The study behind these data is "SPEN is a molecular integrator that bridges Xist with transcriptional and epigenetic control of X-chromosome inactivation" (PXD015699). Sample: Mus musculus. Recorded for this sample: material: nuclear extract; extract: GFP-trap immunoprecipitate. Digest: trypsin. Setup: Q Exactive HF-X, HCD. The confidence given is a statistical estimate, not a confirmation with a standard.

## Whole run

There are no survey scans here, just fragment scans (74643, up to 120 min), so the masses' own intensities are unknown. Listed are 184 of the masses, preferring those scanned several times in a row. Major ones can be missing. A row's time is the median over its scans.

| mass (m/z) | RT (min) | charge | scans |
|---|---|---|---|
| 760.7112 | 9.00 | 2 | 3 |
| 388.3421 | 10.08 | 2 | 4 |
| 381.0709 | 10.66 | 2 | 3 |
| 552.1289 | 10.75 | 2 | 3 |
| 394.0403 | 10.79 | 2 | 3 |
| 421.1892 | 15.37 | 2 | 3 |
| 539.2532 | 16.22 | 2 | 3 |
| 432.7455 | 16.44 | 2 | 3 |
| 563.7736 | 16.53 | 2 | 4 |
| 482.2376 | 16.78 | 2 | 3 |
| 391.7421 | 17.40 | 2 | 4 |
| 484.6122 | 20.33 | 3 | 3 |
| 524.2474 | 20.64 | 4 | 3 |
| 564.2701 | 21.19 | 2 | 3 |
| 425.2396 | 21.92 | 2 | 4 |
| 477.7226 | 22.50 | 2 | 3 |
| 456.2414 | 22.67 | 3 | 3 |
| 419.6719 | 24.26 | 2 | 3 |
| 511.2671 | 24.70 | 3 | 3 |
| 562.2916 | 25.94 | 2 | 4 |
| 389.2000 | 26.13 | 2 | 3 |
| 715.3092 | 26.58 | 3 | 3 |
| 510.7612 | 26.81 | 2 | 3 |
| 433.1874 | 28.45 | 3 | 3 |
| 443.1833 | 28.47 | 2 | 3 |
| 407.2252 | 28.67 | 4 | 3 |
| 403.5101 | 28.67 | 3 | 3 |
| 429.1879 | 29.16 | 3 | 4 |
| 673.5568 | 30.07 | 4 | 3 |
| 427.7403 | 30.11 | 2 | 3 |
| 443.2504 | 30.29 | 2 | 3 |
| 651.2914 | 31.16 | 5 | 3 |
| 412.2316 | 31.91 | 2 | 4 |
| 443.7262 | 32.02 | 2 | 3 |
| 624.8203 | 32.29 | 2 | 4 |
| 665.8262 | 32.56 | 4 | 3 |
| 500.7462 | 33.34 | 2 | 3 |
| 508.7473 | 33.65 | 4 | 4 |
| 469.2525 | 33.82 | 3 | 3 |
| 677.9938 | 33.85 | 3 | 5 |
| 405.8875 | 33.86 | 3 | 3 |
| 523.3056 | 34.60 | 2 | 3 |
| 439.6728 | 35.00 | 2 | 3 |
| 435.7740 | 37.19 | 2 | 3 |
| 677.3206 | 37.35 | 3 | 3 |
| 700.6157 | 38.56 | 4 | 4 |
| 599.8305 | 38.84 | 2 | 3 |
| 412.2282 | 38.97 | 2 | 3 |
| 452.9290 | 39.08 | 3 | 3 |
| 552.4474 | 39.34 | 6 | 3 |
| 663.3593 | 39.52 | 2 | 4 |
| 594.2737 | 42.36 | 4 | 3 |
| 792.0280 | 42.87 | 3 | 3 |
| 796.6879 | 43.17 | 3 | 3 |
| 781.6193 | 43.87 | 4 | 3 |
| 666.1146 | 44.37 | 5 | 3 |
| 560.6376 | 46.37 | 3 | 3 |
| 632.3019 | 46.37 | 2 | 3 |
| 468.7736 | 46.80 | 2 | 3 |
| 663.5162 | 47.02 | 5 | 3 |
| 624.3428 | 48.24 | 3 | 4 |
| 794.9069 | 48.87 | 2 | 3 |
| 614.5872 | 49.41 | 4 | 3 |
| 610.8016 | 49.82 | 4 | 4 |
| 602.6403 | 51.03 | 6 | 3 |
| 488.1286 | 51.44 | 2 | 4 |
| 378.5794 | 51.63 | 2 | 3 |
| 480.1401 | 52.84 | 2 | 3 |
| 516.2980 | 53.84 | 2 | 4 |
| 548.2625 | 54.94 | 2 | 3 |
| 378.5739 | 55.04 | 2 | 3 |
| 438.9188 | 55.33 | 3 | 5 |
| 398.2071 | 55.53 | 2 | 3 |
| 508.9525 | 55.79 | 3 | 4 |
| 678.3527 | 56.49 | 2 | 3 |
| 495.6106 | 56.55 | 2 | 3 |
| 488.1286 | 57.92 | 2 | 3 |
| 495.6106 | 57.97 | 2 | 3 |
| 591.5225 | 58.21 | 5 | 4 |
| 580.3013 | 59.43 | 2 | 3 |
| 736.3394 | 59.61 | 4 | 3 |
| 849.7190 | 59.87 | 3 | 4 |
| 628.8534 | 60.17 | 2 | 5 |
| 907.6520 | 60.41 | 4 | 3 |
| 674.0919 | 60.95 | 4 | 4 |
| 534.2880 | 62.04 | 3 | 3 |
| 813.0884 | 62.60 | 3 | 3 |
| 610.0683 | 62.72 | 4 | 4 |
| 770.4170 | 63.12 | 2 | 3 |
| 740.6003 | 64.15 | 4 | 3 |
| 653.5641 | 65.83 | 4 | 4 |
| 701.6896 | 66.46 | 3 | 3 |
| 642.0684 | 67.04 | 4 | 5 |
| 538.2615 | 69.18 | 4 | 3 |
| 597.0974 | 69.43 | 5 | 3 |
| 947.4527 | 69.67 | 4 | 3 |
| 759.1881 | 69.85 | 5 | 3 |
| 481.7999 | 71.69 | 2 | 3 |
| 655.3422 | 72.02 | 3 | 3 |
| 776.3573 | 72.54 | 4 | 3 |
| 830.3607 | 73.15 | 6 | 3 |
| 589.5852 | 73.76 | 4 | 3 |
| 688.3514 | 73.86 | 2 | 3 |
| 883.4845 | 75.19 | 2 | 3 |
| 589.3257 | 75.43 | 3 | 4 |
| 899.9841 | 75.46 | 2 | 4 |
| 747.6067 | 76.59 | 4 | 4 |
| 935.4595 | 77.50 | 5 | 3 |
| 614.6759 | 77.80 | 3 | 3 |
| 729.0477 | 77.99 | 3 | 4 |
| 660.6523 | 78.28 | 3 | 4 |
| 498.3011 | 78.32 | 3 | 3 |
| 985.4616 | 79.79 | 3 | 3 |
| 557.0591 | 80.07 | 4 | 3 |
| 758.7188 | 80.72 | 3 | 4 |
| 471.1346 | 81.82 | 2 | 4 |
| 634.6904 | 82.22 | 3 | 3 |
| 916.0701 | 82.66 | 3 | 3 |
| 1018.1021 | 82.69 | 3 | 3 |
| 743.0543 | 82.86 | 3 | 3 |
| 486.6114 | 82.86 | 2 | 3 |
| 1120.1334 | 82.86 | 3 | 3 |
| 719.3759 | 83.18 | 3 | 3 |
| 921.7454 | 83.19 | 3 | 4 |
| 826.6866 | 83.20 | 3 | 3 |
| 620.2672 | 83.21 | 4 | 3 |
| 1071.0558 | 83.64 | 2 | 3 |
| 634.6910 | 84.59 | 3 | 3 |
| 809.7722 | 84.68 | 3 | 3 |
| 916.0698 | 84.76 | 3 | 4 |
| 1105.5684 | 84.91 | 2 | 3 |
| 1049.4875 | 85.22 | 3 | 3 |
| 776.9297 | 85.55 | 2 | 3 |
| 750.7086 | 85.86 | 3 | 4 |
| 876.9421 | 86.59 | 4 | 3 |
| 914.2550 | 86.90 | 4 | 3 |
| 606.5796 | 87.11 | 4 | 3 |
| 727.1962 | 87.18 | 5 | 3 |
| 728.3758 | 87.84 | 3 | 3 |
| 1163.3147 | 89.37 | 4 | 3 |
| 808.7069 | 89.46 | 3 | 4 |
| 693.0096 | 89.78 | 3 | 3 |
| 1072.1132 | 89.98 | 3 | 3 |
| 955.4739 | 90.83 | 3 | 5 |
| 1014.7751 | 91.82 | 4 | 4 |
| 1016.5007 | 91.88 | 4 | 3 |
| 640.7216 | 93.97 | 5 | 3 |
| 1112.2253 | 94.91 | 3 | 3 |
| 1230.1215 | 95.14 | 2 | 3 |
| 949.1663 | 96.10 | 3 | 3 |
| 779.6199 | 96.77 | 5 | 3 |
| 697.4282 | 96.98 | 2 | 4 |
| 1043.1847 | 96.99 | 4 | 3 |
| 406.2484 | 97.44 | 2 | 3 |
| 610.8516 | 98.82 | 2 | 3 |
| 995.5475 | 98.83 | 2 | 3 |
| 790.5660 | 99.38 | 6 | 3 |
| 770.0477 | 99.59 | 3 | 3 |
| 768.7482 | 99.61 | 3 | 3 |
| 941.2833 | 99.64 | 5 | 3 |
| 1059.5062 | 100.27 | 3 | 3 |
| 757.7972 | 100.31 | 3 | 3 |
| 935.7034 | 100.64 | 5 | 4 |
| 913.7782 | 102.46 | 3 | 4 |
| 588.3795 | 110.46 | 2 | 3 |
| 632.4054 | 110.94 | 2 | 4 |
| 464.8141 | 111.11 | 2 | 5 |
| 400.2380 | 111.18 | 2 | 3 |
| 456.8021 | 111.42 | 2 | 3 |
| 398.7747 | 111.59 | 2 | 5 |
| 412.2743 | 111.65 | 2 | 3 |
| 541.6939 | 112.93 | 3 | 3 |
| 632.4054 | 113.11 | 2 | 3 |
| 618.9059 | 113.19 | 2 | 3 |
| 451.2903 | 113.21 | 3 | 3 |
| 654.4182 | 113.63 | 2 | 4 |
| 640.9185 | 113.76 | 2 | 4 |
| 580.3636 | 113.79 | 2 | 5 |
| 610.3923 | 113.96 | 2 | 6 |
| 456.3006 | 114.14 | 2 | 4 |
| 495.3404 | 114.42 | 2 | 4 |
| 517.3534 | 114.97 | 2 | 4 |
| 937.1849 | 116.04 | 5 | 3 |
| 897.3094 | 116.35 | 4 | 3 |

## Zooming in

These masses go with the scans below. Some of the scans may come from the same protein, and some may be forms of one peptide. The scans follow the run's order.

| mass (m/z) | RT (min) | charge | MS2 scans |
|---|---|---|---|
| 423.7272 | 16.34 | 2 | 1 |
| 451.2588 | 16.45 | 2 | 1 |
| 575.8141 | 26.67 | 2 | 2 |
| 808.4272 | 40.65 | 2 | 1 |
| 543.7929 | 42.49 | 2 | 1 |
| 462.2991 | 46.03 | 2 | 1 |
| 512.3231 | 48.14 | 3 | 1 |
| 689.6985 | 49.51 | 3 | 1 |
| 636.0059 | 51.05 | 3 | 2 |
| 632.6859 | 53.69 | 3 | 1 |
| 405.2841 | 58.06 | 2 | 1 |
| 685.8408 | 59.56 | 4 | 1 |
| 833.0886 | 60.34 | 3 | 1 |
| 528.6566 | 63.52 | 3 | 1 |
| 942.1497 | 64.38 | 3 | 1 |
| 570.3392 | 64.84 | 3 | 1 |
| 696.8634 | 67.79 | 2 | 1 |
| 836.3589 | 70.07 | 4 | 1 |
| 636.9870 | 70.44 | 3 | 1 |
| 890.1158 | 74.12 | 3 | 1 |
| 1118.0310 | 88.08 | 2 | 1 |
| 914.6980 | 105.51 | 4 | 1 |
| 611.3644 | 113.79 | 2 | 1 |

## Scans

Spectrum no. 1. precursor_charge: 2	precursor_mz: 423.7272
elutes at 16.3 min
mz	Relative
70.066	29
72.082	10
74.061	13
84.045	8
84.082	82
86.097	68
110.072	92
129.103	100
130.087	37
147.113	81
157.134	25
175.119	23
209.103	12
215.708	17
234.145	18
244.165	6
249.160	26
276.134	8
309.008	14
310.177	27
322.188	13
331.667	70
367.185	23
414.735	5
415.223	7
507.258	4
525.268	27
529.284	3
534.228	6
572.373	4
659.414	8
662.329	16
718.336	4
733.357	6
Shortlist:
#1 LAHYQSK 99%
Source protein: Zinc finger protein 346 (Znf346, Q9R0B7)
Fragment annotation:
mz,ion
84.05,Imm-Q-NH3
84.08,Imm-K-NH3
86.10,Imm-L/I
110.07,Imm-H
129.10,y_1-H2O
130.09,y_1-NH3
147.11,y_1
157.13,a_2
209.10,int AH
234.15,y_2
322.19,b_3
331.67,y_5++
367.19,y_6++
507.26,y_4-H2O
525.27,y_4
662.33,y_5
733.36,y_6

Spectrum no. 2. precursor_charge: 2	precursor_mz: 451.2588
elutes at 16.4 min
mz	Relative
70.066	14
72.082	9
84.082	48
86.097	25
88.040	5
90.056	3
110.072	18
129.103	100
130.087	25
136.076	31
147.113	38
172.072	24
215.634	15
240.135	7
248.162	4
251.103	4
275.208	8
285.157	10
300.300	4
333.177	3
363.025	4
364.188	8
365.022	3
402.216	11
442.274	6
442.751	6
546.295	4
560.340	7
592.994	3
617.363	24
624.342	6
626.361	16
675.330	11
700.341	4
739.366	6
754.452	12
Shortlist:
#1 NGLGPSKTK 80%
#2 none of these 20%
Source protein: Fibronectin (Fn1, P11276), if the peptide is right
Fragment annotation:
mz,ion
70.07,Imm-P
84.08,Imm-K-NH3
86.10,Imm-L/I
129.10,y_1-H2O
130.09,y_1-NH3
147.11,y_1
172.07,b_2
248.16,y_2
285.16,b_3
442.75,p-NH3++
560.34,y_5
617.36,y_6

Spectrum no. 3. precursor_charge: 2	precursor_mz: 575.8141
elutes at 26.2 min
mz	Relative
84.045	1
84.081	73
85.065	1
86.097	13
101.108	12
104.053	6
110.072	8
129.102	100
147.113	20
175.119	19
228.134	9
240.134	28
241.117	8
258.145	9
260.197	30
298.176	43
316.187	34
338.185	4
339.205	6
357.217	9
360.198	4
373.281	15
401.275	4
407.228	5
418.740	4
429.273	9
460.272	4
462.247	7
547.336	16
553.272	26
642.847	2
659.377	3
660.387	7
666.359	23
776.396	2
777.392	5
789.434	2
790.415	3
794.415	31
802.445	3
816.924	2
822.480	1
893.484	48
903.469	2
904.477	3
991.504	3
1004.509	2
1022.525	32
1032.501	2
Shortlist:
#1 KEVQISQYR 99%
Source protein: REST corepressor 2 (Rcor2, Q8C796)
Fragment annotation:
mz,ion
84.05,Imm-E-H2O
84.08,Imm-K-NH3
86.10,Imm-L/I
101.11,a_1
175.12,y_1
240.13,b_2-H2O
241.12,b_2-NH3
258.15,b_2
338.19,y_2
339.21,b_3-H2O
357.22,b_3
407.23,b_7++
553.27,y_4
666.36,y_5
776.40,y_6-H2O
777.39,y_6-NH3
794.42,y_6
893.48,y_7
1004.51,y_8-H2O
1022.53,y_8

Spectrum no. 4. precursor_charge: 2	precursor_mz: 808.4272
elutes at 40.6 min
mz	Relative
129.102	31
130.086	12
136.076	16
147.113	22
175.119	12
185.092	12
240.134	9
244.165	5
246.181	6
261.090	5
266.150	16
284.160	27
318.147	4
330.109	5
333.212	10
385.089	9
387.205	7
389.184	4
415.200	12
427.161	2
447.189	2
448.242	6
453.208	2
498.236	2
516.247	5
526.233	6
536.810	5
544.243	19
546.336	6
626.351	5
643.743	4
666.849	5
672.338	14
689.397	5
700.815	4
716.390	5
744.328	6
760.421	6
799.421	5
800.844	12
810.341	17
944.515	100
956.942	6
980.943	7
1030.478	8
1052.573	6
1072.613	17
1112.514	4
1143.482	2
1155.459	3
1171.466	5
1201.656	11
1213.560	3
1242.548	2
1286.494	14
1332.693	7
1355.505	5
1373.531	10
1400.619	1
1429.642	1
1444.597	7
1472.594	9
Shortlist:
#1 PSVMEKPSAGSGILSR 99%
Source protein: REST corepressor 2 (Rcor2, Q8C796)
Fragment annotation:
mz,ion
175.12,y_1
185.09,b_2
261.09,int ME
266.15,b_3-H2O
284.16,b_3
318.15,int SVM
387.21,a_4
389.18,int MEK
415.20,b_4
447.19,int SVME
516.25,a_5
526.23,b_5-H2O
536.81,y_11++
544.24,b_5
666.85,y_13++
672.34,b_6
689.40,y_7
716.39,y_14++
799.42,p-H2O++
944.52,y_10
1072.61,y_11
1201.66,y_12
1332.69,y_13

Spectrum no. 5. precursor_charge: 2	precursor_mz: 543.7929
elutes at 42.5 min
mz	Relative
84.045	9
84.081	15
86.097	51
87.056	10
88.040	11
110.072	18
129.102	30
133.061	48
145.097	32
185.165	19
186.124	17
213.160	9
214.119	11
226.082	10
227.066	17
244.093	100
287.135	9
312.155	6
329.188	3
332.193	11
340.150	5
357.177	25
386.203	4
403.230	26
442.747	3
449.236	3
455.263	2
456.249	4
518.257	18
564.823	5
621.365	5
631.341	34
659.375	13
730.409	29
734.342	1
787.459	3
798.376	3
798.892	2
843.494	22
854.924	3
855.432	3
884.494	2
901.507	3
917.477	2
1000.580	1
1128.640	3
Shortlist:
#1 DQLVIDAGQK 99%
Source protein: N-acetyltransferase ESCO2 (Esco2, Q8CIB9)
Fragment annotation:
mz,ion
84.05,Imm-Q-NH3
84.08,Imm-K-NH3
86.10,Imm-L/I
88.04,a_1
129.10,y_1-H2O
185.17,int LV-CO
213.16,int LV
226.08,b_2-H2O
227.07,b_2-NH3
244.09,b_2
332.19,y_3
340.15,b_3-NH3
357.18,b_3
386.20,y_4-NH3
403.23,y_4
456.25,b_4
518.26,y_5
631.34,y_6
730.41,y_7
843.49,y_8
Probably mixed in: TANVLGAVNKPLSSAGK [z=3] - b_3 287.14, y_5 449.24, y_7 659.38, y_9 901.51, y_10 1000.58, y_12 1128.64

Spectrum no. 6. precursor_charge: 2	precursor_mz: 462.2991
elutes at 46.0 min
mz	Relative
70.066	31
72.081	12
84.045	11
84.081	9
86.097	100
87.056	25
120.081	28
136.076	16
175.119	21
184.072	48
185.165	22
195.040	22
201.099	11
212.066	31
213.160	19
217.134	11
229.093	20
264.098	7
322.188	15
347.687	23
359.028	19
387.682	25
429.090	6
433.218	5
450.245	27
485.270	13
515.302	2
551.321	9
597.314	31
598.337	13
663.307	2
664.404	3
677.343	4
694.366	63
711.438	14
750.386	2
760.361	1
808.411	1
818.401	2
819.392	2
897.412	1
Shortlist: not identified

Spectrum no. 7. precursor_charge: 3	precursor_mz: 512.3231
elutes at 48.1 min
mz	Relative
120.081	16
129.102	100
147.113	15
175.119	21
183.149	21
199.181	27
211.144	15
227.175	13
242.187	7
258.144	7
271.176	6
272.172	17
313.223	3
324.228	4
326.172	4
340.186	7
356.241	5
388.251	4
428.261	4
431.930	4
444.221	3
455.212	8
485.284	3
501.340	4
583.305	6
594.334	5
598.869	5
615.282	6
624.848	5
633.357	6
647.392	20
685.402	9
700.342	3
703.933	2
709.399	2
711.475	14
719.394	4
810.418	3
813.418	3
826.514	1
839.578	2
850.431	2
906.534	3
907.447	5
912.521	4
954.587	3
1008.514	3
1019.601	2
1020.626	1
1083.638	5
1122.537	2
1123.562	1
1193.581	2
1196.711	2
Shortlist:
#1 KLPLEDKPLLLQK 99%
Source protein: N-acetyltransferase ESCO2 (Esco2, Q8CIB9)
Fragment annotation:
mz,ion
129.10,y_1-H2O
147.11,y_1
242.19,b_2
258.14,y_2-NH3
324.23,int LPL
340.19,b_6-NH3++
356.24,y_6++
388.25,y_3
431.93,y_11+++
455.21,int PLED
501.34,y_4
583.31,int PLEDK
598.87,y_10++
647.39,y_11++
703.93,y_12++
711.48,y_6
839.58,y_7
954.59,y_8
1083.64,y_9
1196.71,y_10

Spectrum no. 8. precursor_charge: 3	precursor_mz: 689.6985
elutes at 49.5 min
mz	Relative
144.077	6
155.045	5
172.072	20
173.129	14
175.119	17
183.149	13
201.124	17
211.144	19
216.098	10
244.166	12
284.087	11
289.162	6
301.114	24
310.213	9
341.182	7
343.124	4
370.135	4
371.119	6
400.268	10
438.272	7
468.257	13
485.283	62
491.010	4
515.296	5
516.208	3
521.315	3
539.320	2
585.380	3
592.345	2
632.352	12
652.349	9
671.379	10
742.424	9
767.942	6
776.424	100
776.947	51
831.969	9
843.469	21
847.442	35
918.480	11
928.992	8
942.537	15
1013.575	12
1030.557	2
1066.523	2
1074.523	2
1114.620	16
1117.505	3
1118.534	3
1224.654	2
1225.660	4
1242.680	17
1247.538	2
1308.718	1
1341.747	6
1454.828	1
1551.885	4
Shortlist:
#1 NGESQPLVQTAVTNIDRPK 99%
Source protein: Fibronectin (Fn1, P11276)
Fragment annotation:
mz,ion
144.08,a_2
155.05,b_2-NH3
172.07,b_2
244.17,y_2
284.09,b_3-NH3
301.11,b_3
310.21,int PLV
370.14,b_4-H2O
371.12,b_4-NH3
400.27,y_3
438.27,int QPLV
515.30,y_4
516.21,b_5
539.32,int PLVQT
671.38,y_12++
742.42,y_6
831.97,y_15-NH3++
843.47,y_7
942.54,y_8
1013.58,y_9
1114.62,y_10
1225.66,y_11-NH3
1242.68,y_11
1341.75,y_12
1454.83,y_13
1551.89,y_14

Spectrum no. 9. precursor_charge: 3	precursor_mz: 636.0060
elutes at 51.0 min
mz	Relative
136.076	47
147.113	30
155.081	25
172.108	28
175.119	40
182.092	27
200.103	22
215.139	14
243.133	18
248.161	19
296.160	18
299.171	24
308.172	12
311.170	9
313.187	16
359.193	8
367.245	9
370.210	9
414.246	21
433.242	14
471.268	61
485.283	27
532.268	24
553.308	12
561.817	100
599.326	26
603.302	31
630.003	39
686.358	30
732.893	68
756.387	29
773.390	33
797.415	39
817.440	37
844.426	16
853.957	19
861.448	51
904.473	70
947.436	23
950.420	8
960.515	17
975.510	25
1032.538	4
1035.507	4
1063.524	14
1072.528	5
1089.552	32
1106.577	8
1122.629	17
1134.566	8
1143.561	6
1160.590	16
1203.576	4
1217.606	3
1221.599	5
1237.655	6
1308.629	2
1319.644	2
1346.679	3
Shortlist:
#1 QALEGGIDPLRPPEANTK 99%
Source protein: REST corepressor 2 (Rcor2, Q8C796)
Fragment annotation:
mz,ion
147.11,y_1
172.11,a_2
182.09,b_2-H2O
200.10,b_2
248.16,y_2
296.16,b_3-NH3
313.19,b_3
367.25,int PLR
433.24,y_4
553.31,y_10-NH3++
561.82,y_10++
630.00,p-H2O+++
732.89,y_14++
756.39,y_7
797.42,y_15++
853.96,y_16++
1122.63,y_10
1237.66,y_11

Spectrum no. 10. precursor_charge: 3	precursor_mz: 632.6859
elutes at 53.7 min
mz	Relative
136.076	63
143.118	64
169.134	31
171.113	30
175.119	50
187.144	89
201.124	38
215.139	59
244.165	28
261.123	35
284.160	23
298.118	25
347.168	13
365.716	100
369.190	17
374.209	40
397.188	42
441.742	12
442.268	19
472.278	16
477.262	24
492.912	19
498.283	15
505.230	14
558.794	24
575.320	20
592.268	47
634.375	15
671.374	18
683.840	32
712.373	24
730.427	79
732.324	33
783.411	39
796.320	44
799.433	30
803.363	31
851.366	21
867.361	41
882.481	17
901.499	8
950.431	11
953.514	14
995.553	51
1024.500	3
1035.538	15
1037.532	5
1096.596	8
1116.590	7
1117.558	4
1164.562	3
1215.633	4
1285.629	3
Shortlist:
#1 TLVTLGSQTPVQTQPTPK 90%
Source protein: Zinc finger protein 346 (Znf346, Q9R0B7)
Fragment annotation:
mz,ion
187.14,a_2
215.14,b_2
244.17,y_2
442.27,y_4
498.28,y_9++
671.37,y_6
799.43,y_7
901.50,b_9
995.55,y_9
1096.60,y_10

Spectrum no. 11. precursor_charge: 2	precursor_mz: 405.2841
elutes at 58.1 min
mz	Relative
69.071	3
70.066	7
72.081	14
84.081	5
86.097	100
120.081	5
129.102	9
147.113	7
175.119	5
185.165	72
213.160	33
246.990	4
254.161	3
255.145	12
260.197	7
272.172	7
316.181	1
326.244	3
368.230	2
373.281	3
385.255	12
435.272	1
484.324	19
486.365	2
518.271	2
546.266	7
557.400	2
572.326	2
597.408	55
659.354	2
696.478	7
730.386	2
Shortlist:
#1 IVLVLPR 98%
Source protein: N-acetyltransferase ESCO2 (Esco2, Q8CIB9) (or a close relative)
Fragment annotation:
mz,ion
70.07,Imm-P
72.08,Imm-V
86.10,Imm-L/I
175.12,y_1
185.17,a_2
213.16,b_2
254.16,y_2-H2O
255.15,y_2-NH3
272.17,y_2
326.24,b_3
368.23,y_3-NH3
385.26,y_3
484.32,y_4
597.41,y_5
696.48,y_6

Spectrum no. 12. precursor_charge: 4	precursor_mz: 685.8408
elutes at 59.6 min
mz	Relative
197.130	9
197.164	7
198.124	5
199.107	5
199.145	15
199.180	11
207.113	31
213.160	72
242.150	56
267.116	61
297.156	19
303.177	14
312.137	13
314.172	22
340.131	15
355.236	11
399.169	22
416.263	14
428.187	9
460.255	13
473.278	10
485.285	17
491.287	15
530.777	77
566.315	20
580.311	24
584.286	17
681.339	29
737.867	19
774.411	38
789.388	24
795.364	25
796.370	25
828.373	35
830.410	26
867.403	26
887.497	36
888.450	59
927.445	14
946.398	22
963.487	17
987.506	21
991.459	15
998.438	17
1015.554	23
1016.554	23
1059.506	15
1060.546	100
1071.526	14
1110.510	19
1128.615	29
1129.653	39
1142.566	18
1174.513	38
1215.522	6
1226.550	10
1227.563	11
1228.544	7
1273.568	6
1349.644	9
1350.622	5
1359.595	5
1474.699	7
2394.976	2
Shortlist:
#1 FSFANHSSLFKPAMSTVSFYSKEK 60%
#2 none of these 40%
Source protein: N-acetyltransferase ESCO2 (Esco2, Q8CIB9), if the peptide is right
Fragment annotation:
mz,ion
207.11,a_2
473.28,y_4-H2O
491.29,y_4
681.34,p-H2O++++
737.87,y_13++
888.45,y_7
987.51,y_8
991.46,b_9
1071.53,y_9-NH3
1474.70,y_13

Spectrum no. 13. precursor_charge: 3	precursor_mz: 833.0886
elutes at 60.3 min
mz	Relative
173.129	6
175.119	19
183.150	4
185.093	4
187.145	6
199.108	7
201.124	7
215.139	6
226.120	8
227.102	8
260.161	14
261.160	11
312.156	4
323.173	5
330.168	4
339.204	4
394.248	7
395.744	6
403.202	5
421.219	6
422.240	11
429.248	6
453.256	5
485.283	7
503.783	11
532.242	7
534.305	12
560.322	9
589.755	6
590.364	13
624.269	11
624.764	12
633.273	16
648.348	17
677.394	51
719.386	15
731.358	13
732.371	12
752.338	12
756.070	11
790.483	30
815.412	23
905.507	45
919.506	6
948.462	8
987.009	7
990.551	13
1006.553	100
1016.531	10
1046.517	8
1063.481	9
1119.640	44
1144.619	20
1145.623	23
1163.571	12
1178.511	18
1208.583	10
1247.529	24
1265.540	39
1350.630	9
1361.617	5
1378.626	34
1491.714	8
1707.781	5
Shortlist:
#1 RYTLNADNDDSLLTDISSSKLR 99%
Source protein: N-acetyltransferase ESCO2 (Esco2, Q8CIB9)
Fragment annotation:
mz,ion
173.13,int SL-CO
175.12,y_1
187.15,int TL-CO
201.12,int SL
215.14,int TL
312.16,int LTD-H2O
330.17,int LTD
339.20,y_6++
395.74,y_7++
421.22,b_3
453.26,y_8++
503.78,y_9++
532.24,b_9++
534.31,b_4
560.32,y_10++
589.76,b_10++
590.36,y_5
624.27,b_11-H2O++
624.76,b_11-NH3++
633.27,b_11++
648.35,b_5
677.39,y_6
719.39,b_6
790.48,y_7
905.51,y_8
948.46,b_8
1006.55,y_9
1063.48,b_9
1119.64,y_10
1178.51,b_10
1247.53,b_11-H2O
1265.54,b_11
1350.63,a_12
1378.63,b_12
1491.71,b_13
1707.78,b_15

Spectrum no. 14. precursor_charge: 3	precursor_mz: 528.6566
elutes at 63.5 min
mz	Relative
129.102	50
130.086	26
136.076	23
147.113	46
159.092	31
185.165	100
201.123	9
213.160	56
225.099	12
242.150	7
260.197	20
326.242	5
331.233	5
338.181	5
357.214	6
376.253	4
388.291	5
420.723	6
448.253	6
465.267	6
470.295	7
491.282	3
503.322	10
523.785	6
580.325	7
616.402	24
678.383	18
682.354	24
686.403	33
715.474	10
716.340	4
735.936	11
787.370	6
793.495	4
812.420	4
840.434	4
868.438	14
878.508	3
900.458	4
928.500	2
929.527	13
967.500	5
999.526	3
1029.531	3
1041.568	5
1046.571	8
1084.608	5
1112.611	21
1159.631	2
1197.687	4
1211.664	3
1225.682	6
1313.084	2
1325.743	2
Relative to scan 11, this peptide measures about 774.39 Da heavier. The peaks in common include that scan's b_2 and b_3. Moved by the same mass: scan 11's y_2 to 1046.57 (y_9 here), y_3 to 1159.63 (y_10 here).
Shortlist:
#1 IVLVLPRDPSYAIK 99%
Source protein: N-acetyltransferase ESCO2 (Esco2, Q8CIB9)
Fragment annotation:
mz,ion
129.10,y_1-H2O
130.09,y_1-NH3
136.08,Imm-Y
147.11,y_1
185.17,a_2
213.16,b_2
260.20,y_2
326.24,b_3
331.23,y_3
523.79,y_9++
580.33,y_10++
678.38,y_6
686.40,y_12++
716.34,int PRDPSY
735.94,y_13++
1029.53,y_9-NH3
1046.57,y_9
1159.63,y_10

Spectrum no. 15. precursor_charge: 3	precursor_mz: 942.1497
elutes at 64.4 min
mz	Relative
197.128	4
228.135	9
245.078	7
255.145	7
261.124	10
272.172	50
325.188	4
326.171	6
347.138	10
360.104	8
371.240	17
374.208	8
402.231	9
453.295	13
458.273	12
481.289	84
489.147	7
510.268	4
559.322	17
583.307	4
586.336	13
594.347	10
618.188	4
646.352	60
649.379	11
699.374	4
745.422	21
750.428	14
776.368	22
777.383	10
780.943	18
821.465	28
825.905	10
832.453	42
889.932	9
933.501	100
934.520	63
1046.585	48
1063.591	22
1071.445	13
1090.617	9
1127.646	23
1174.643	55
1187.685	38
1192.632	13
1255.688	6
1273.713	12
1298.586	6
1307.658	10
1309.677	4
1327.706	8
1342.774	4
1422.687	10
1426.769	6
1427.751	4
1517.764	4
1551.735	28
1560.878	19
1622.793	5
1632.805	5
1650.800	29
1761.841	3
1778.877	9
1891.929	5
Shortlist:
#1 RGAPVPATALEEDDEVQITSVSTSVPR 99%
Source protein: REST corepressor 2 (Rcor2, Q8C796)
Fragment annotation:
mz,ion
197.13,int PV
228.14,int VQ
245.08,int ED
255.15,y_2-NH3
272.17,y_2
325.19,int GAPV
360.10,int EDD
371.24,y_3
402.23,b_9-H2O++
453.30,a_5
458.27,y_4
481.29,b_5
489.15,int EEDD
559.32,y_5
583.31,int PATALE
646.35,y_6
649.38,b_7
745.42,y_7
750.43,b_8
776.37,b_15++
821.47,b_9
825.91,b_16++
832.45,y_8
889.93,b_17++
933.50,y_9
1046.59,y_10
1063.59,b_11
1174.64,y_11
1192.63,b_12
1273.71,y_12
1307.66,b_13
1422.69,b_14
1551.74,b_15
1632.81,y_15
1650.80,b_16
1761.84,y_16
1891.93,b_18

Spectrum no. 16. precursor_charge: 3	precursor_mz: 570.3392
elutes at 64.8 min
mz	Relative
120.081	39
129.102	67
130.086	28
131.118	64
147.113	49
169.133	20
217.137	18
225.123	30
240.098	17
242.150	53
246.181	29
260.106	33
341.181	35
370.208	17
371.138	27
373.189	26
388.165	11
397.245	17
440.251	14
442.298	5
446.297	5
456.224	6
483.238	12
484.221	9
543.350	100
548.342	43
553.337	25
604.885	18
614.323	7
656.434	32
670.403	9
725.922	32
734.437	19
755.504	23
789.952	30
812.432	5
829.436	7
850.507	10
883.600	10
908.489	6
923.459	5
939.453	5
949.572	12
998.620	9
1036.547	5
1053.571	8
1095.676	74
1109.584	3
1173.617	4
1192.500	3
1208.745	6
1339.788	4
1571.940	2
Shortlist:
#1 IQQMLPDKVIPSLVK 99%
Source protein: REST corepressor 2 (Rcor2, Q8C796)
Fragment annotation:
mz,ion
129.10,y_1-H2O
130.09,y_1-NH3
147.11,y_1
225.12,b_2-NH3
242.15,b_2
246.18,y_2
260.11,int QM
341.18,int PDK
370.21,b_3
373.19,int QML
388.17,int QQM
397.25,int VIPS
440.25,int PDKV
442.30,y_8++
446.30,y_4
483.24,b_4-H2O
484.22,b_4-NH3
543.35,y_5
548.34,y_10++
553.34,int PDKVI
604.89,y_11++
656.43,y_6
670.40,y_12++
725.92,y_13-NH3++
734.44,y_13++
755.50,y_7
789.95,y_14-NH3++
883.60,y_8
998.62,y_9
1036.55,b_9-NH3
1053.57,b_9
1095.68,y_10
1339.79,y_12

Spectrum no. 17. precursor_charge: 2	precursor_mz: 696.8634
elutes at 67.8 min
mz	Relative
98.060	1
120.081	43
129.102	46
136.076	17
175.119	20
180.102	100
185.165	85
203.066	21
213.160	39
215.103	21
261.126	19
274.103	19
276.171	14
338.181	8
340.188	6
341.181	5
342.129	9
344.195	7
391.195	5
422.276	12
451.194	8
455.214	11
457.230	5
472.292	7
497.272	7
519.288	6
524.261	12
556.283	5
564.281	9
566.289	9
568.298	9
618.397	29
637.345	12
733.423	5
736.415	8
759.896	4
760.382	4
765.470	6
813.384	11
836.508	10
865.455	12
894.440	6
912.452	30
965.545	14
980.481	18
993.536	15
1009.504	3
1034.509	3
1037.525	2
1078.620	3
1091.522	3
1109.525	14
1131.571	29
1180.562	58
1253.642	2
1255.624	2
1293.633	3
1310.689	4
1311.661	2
Shortlist:
#1 VIAEDEVLWYR 99%
Source protein: F-box/WD repeat-containing protein 8 (Fbxw8, Q8BIA4)
Fragment annotation:
mz,ion
136.08,Imm-Y
175.12,y_1
185.17,a_2
213.16,b_2
338.18,y_2
457.23,int DEVL
524.26,y_3
637.35,y_4
736.42,y_5
865.46,y_6
980.48,y_7
1037.53,b_9-H2O
1091.52,y_8-H2O
1109.53,y_8
1180.56,y_9

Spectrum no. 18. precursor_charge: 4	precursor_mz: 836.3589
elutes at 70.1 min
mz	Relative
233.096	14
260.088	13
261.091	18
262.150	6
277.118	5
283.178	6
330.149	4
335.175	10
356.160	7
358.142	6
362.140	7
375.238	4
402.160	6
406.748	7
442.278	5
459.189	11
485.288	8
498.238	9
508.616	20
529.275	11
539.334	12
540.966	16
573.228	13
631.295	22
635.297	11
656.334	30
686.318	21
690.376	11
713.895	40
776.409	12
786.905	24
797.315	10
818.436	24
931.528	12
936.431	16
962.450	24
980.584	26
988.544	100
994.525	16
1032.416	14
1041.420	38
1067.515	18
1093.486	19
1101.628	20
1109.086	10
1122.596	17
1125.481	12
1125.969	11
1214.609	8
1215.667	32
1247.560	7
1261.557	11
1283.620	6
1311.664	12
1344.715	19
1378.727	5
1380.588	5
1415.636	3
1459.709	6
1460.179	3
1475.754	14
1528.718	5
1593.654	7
Shortlist: none found

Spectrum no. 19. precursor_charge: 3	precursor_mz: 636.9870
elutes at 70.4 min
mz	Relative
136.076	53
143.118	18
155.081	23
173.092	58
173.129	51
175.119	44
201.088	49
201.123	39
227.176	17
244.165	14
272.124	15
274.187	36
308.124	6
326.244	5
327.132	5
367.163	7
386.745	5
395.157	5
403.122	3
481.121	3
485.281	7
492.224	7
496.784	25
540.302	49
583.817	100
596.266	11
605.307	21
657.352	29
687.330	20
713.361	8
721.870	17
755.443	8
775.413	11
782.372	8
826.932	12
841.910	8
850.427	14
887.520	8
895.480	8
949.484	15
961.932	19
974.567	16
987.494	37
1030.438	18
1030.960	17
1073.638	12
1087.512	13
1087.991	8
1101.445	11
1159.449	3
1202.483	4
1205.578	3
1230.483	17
Shortlist:
#1 GAVSELEHVPDAVLCDVR 90%
Source protein: F-box/WD repeat-containing protein 8 (Fbxw8, Q8BIA4)
Fragment annotation:
mz,ion
175.12,y_1
274.19,y_2
492.22,y_4
605.31,y_5
775.41,y_7
987.49,y_9
1205.58,b_12

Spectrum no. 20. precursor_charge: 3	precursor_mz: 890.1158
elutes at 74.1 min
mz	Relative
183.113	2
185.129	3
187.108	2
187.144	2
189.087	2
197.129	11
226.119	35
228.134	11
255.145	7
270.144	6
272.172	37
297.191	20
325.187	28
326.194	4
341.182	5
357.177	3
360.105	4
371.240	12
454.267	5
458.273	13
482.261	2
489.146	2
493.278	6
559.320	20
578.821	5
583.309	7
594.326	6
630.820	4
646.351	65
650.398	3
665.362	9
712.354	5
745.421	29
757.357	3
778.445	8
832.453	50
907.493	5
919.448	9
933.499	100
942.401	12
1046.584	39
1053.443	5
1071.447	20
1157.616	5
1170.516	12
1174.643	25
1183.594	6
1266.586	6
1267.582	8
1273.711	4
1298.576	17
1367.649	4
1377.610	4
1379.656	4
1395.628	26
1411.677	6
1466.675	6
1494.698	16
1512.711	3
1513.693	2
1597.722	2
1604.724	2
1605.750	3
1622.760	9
Compared with scan 15, the neutral mass is about 156.10 Da lighter. Recurring here: that scan's y_5, y_6, y_7, y_8, y_9, y_10, y_11 and y_12. Moved by the same mass: scan 15's b_5 to 325.19 (b_4 here), b_7 to 493.28 (b_6 here), b_8 to 594.33 (b_7 here), b_9 to 665.36 (b_8 here), b_11 to 907.49 (b_10 here).
Shortlist:
#1 GAPVPATALEEDDEVQITSVSTSVPR 99%
Source protein: REST corepressor 2 (Rcor2, Q8C796)
Fragment annotation:
mz,ion
185.13,int AL
187.11,int SV
189.09,int TS
197.13,int PV
226.12,b_3
228.13,int VQ
255.15,y_2-NH3
270.14,int PAT
272.17,y_2
297.19,a_4
325.19,b_4
341.18,int PATA
357.18,int EVQ
360.11,int EDD
371.24,y_3
454.27,int PATAL
458.27,y_4
489.15,int EEDD
493.28,b_6
559.32,y_5
578.82,y_11-H2O++
583.31,int PATALE
594.33,b_7
646.35,y_6
665.36,b_8
745.42,y_7
778.45,b_9
832.45,y_8
907.49,b_10
933.50,y_9
1046.58,y_10
1157.62,y_11-NH3
1174.64,y_11
1266.59,b_13
1267.58,b_13 isotope
1273.71,y_12
1377.61,b_14-H2O
1395.63,b_14
1494.70,b_15
1622.76,b_16

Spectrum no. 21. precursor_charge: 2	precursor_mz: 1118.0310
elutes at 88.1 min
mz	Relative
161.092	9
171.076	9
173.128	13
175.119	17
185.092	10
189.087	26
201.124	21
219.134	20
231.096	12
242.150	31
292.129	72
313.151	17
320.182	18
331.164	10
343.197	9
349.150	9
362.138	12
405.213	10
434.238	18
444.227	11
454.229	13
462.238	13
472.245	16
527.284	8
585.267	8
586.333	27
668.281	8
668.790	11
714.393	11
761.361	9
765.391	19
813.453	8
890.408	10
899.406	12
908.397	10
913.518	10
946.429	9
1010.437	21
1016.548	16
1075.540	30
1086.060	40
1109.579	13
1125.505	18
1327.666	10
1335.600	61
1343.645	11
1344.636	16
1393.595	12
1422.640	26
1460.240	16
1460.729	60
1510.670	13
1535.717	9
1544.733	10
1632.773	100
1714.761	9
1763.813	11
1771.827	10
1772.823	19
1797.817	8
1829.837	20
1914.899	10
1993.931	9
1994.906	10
Shortlist:
#1 IQTEMPLSPIDYSMSGFYR 99%
Source protein: MORC family CW-type zinc finger protein 4 (Morc4, Q8BMD7)
Fragment annotation:
mz,ion
175.12,y_1
242.15,b_2
292.13,int SGF
343.20,b_3
362.14,int TEM
454.23,b_4-H2O
472.25,b_4
585.27,b_5-H2O
1010.44,y_8
1335.60,y_11
1422.64,y_12
1535.72,y_13
1632.77,y_14
1763.81,y_15
1993.93,y_17

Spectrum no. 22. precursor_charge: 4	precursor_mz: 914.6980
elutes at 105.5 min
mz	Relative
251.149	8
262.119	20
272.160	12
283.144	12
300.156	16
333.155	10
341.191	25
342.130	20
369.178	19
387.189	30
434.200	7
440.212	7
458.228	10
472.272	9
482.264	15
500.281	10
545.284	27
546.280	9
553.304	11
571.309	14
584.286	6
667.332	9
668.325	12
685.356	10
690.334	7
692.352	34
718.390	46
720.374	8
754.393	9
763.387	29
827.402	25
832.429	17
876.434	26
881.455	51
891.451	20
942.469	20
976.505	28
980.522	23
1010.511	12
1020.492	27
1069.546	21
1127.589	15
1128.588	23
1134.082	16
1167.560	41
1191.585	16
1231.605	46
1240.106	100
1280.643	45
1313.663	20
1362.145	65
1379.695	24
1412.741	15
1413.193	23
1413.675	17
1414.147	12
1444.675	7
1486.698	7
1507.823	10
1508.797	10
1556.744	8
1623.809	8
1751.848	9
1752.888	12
Shortlist:
#1 SLADLANFTPFPDEWTVEDKVLFEQAFGFHGK 99%
Source protein: REST corepressor 2 (Rcor2, Q8C796)
Fragment annotation:
mz,ion
262.12,int NF
272.16,b_3
300.16,int LAD
333.16,int ANF
341.19,y_3
342.13,int PDE
369.18,b_4-H2O
387.19,b_4
482.26,b_5-H2O
500.28,b_5
545.28,y_5
553.30,b_6-H2O
571.31,b_6
584.29,y_10++
667.33,b_7-H2O
668.33,b_7-NH3
685.36,b_7
692.35,y_6
754.39,y_13++
763.39,y_7
832.43,b_8
876.43,y_15++
891.45,y_8
976.51,y_17++
1020.49,y_9
1069.55,y_18++
1134.08,y_19++
1167.56,y_10
1191.59,y_20++
1231.61,y_21-NH3++
1240.11,y_21++
1280.64,y_11
1362.15,y_23++
1379.70,y_12
1507.82,y_13
1751.85,y_15
Probably mixed in: YFAGNLASGGAAGATSLCFVYPLDFAR [z=3] - y_6 718.39, y_7 881.46, y_8 980.52, y_9 1127.59

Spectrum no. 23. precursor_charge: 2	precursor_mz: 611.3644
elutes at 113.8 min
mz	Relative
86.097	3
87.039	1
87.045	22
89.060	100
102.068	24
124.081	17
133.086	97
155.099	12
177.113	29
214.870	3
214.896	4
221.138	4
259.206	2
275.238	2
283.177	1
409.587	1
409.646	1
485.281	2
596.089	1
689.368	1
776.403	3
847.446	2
Shortlist: none found

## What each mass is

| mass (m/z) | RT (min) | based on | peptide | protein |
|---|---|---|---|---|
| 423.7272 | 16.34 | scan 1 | LAHYQSK | Znf346 |
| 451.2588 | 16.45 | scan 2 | NGLGPSKTK (uncertain) | Fn1, if the peptide is right |
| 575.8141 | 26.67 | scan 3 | KEVQISQYR | Rcor2 |
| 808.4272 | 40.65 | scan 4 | PSVMEKPSAGSGILSR | Rcor2 |
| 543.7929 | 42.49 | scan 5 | DQLVIDAGQK | Esco2 |
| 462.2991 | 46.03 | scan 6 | unknown | - |
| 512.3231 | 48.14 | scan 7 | KLPLEDKPLLLQK | Esco2 |
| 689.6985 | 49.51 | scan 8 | NGESQPLVQTAVTNIDRPK | Fn1 |
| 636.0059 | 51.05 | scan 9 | QALEGGIDPLRPPEANTK | Rcor2 |
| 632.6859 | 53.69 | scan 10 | TLVTLGSQTPVQTQPTPK | Znf346 |
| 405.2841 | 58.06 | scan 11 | IVLVLPR | Esco2 (or a close relative) |
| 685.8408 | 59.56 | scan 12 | FSFANHSSLFKPAMSTVSFYSKEK (uncertain) | Esco2, if the peptide is right |
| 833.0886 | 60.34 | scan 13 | RYTLNADNDDSLLTDISSSKLR | Esco2 |
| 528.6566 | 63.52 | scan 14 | IVLVLPRDPSYAIK | Esco2 |
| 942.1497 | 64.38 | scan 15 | RGAPVPATALEEDDEVQITSVSTSVPR | Rcor2 |
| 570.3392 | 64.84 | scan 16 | IQQMLPDKVIPSLVK | Rcor2 |
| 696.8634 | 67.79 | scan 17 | VIAEDEVLWYR | Fbxw8 |
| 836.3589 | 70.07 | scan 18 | unknown | - |
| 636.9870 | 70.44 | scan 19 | GAVSELEHVPDAVLCDVR | Fbxw8 |
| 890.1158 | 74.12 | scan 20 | GAPVPATALEEDDEVQITSVSTSVPR | Rcor2 |
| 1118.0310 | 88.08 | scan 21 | IQTEMPLSPIDYSMSGFYR | Morc4 |
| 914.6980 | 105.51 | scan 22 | SLADLANFTPFPDEWTVEDKVLFEQAFGFHGK | Rcor2 |
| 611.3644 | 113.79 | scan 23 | unknown | - |

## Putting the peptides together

- Scans 1 and 10: 2 peptides of Zinc finger protein 346 (Znf346, Q9R0B7). These scans cover residues 89-95 and 270-287 of its 294 residues.
- Scans 3, 4, 9, 15, 16, 20 and 22: 7 peptides of REST corepressor 2 (Rcor2, Q8C796). These scans cover residues 2-17, 121-152, 157-171, 241-249, 310-327 and 405-431 of its 523 residues.
- Scans 5, 7, 11, 13 and 14: 5 peptides of N-acetyltransferase ESCO2 (Esco2, Q8CIB9). These scans cover residues 12-33, 231-243, 370-379 and 434-447 of its 592 residues. 1 of the peptides could also come from a close relative. Scan 12 may belong here too.
- Scans 17 and 19: 2 peptides of F-box/WD repeat-containing protein 8 (Fbxw8, Q8BIA4). These scans cover residues 148-158 and 200-217 of its 598 residues.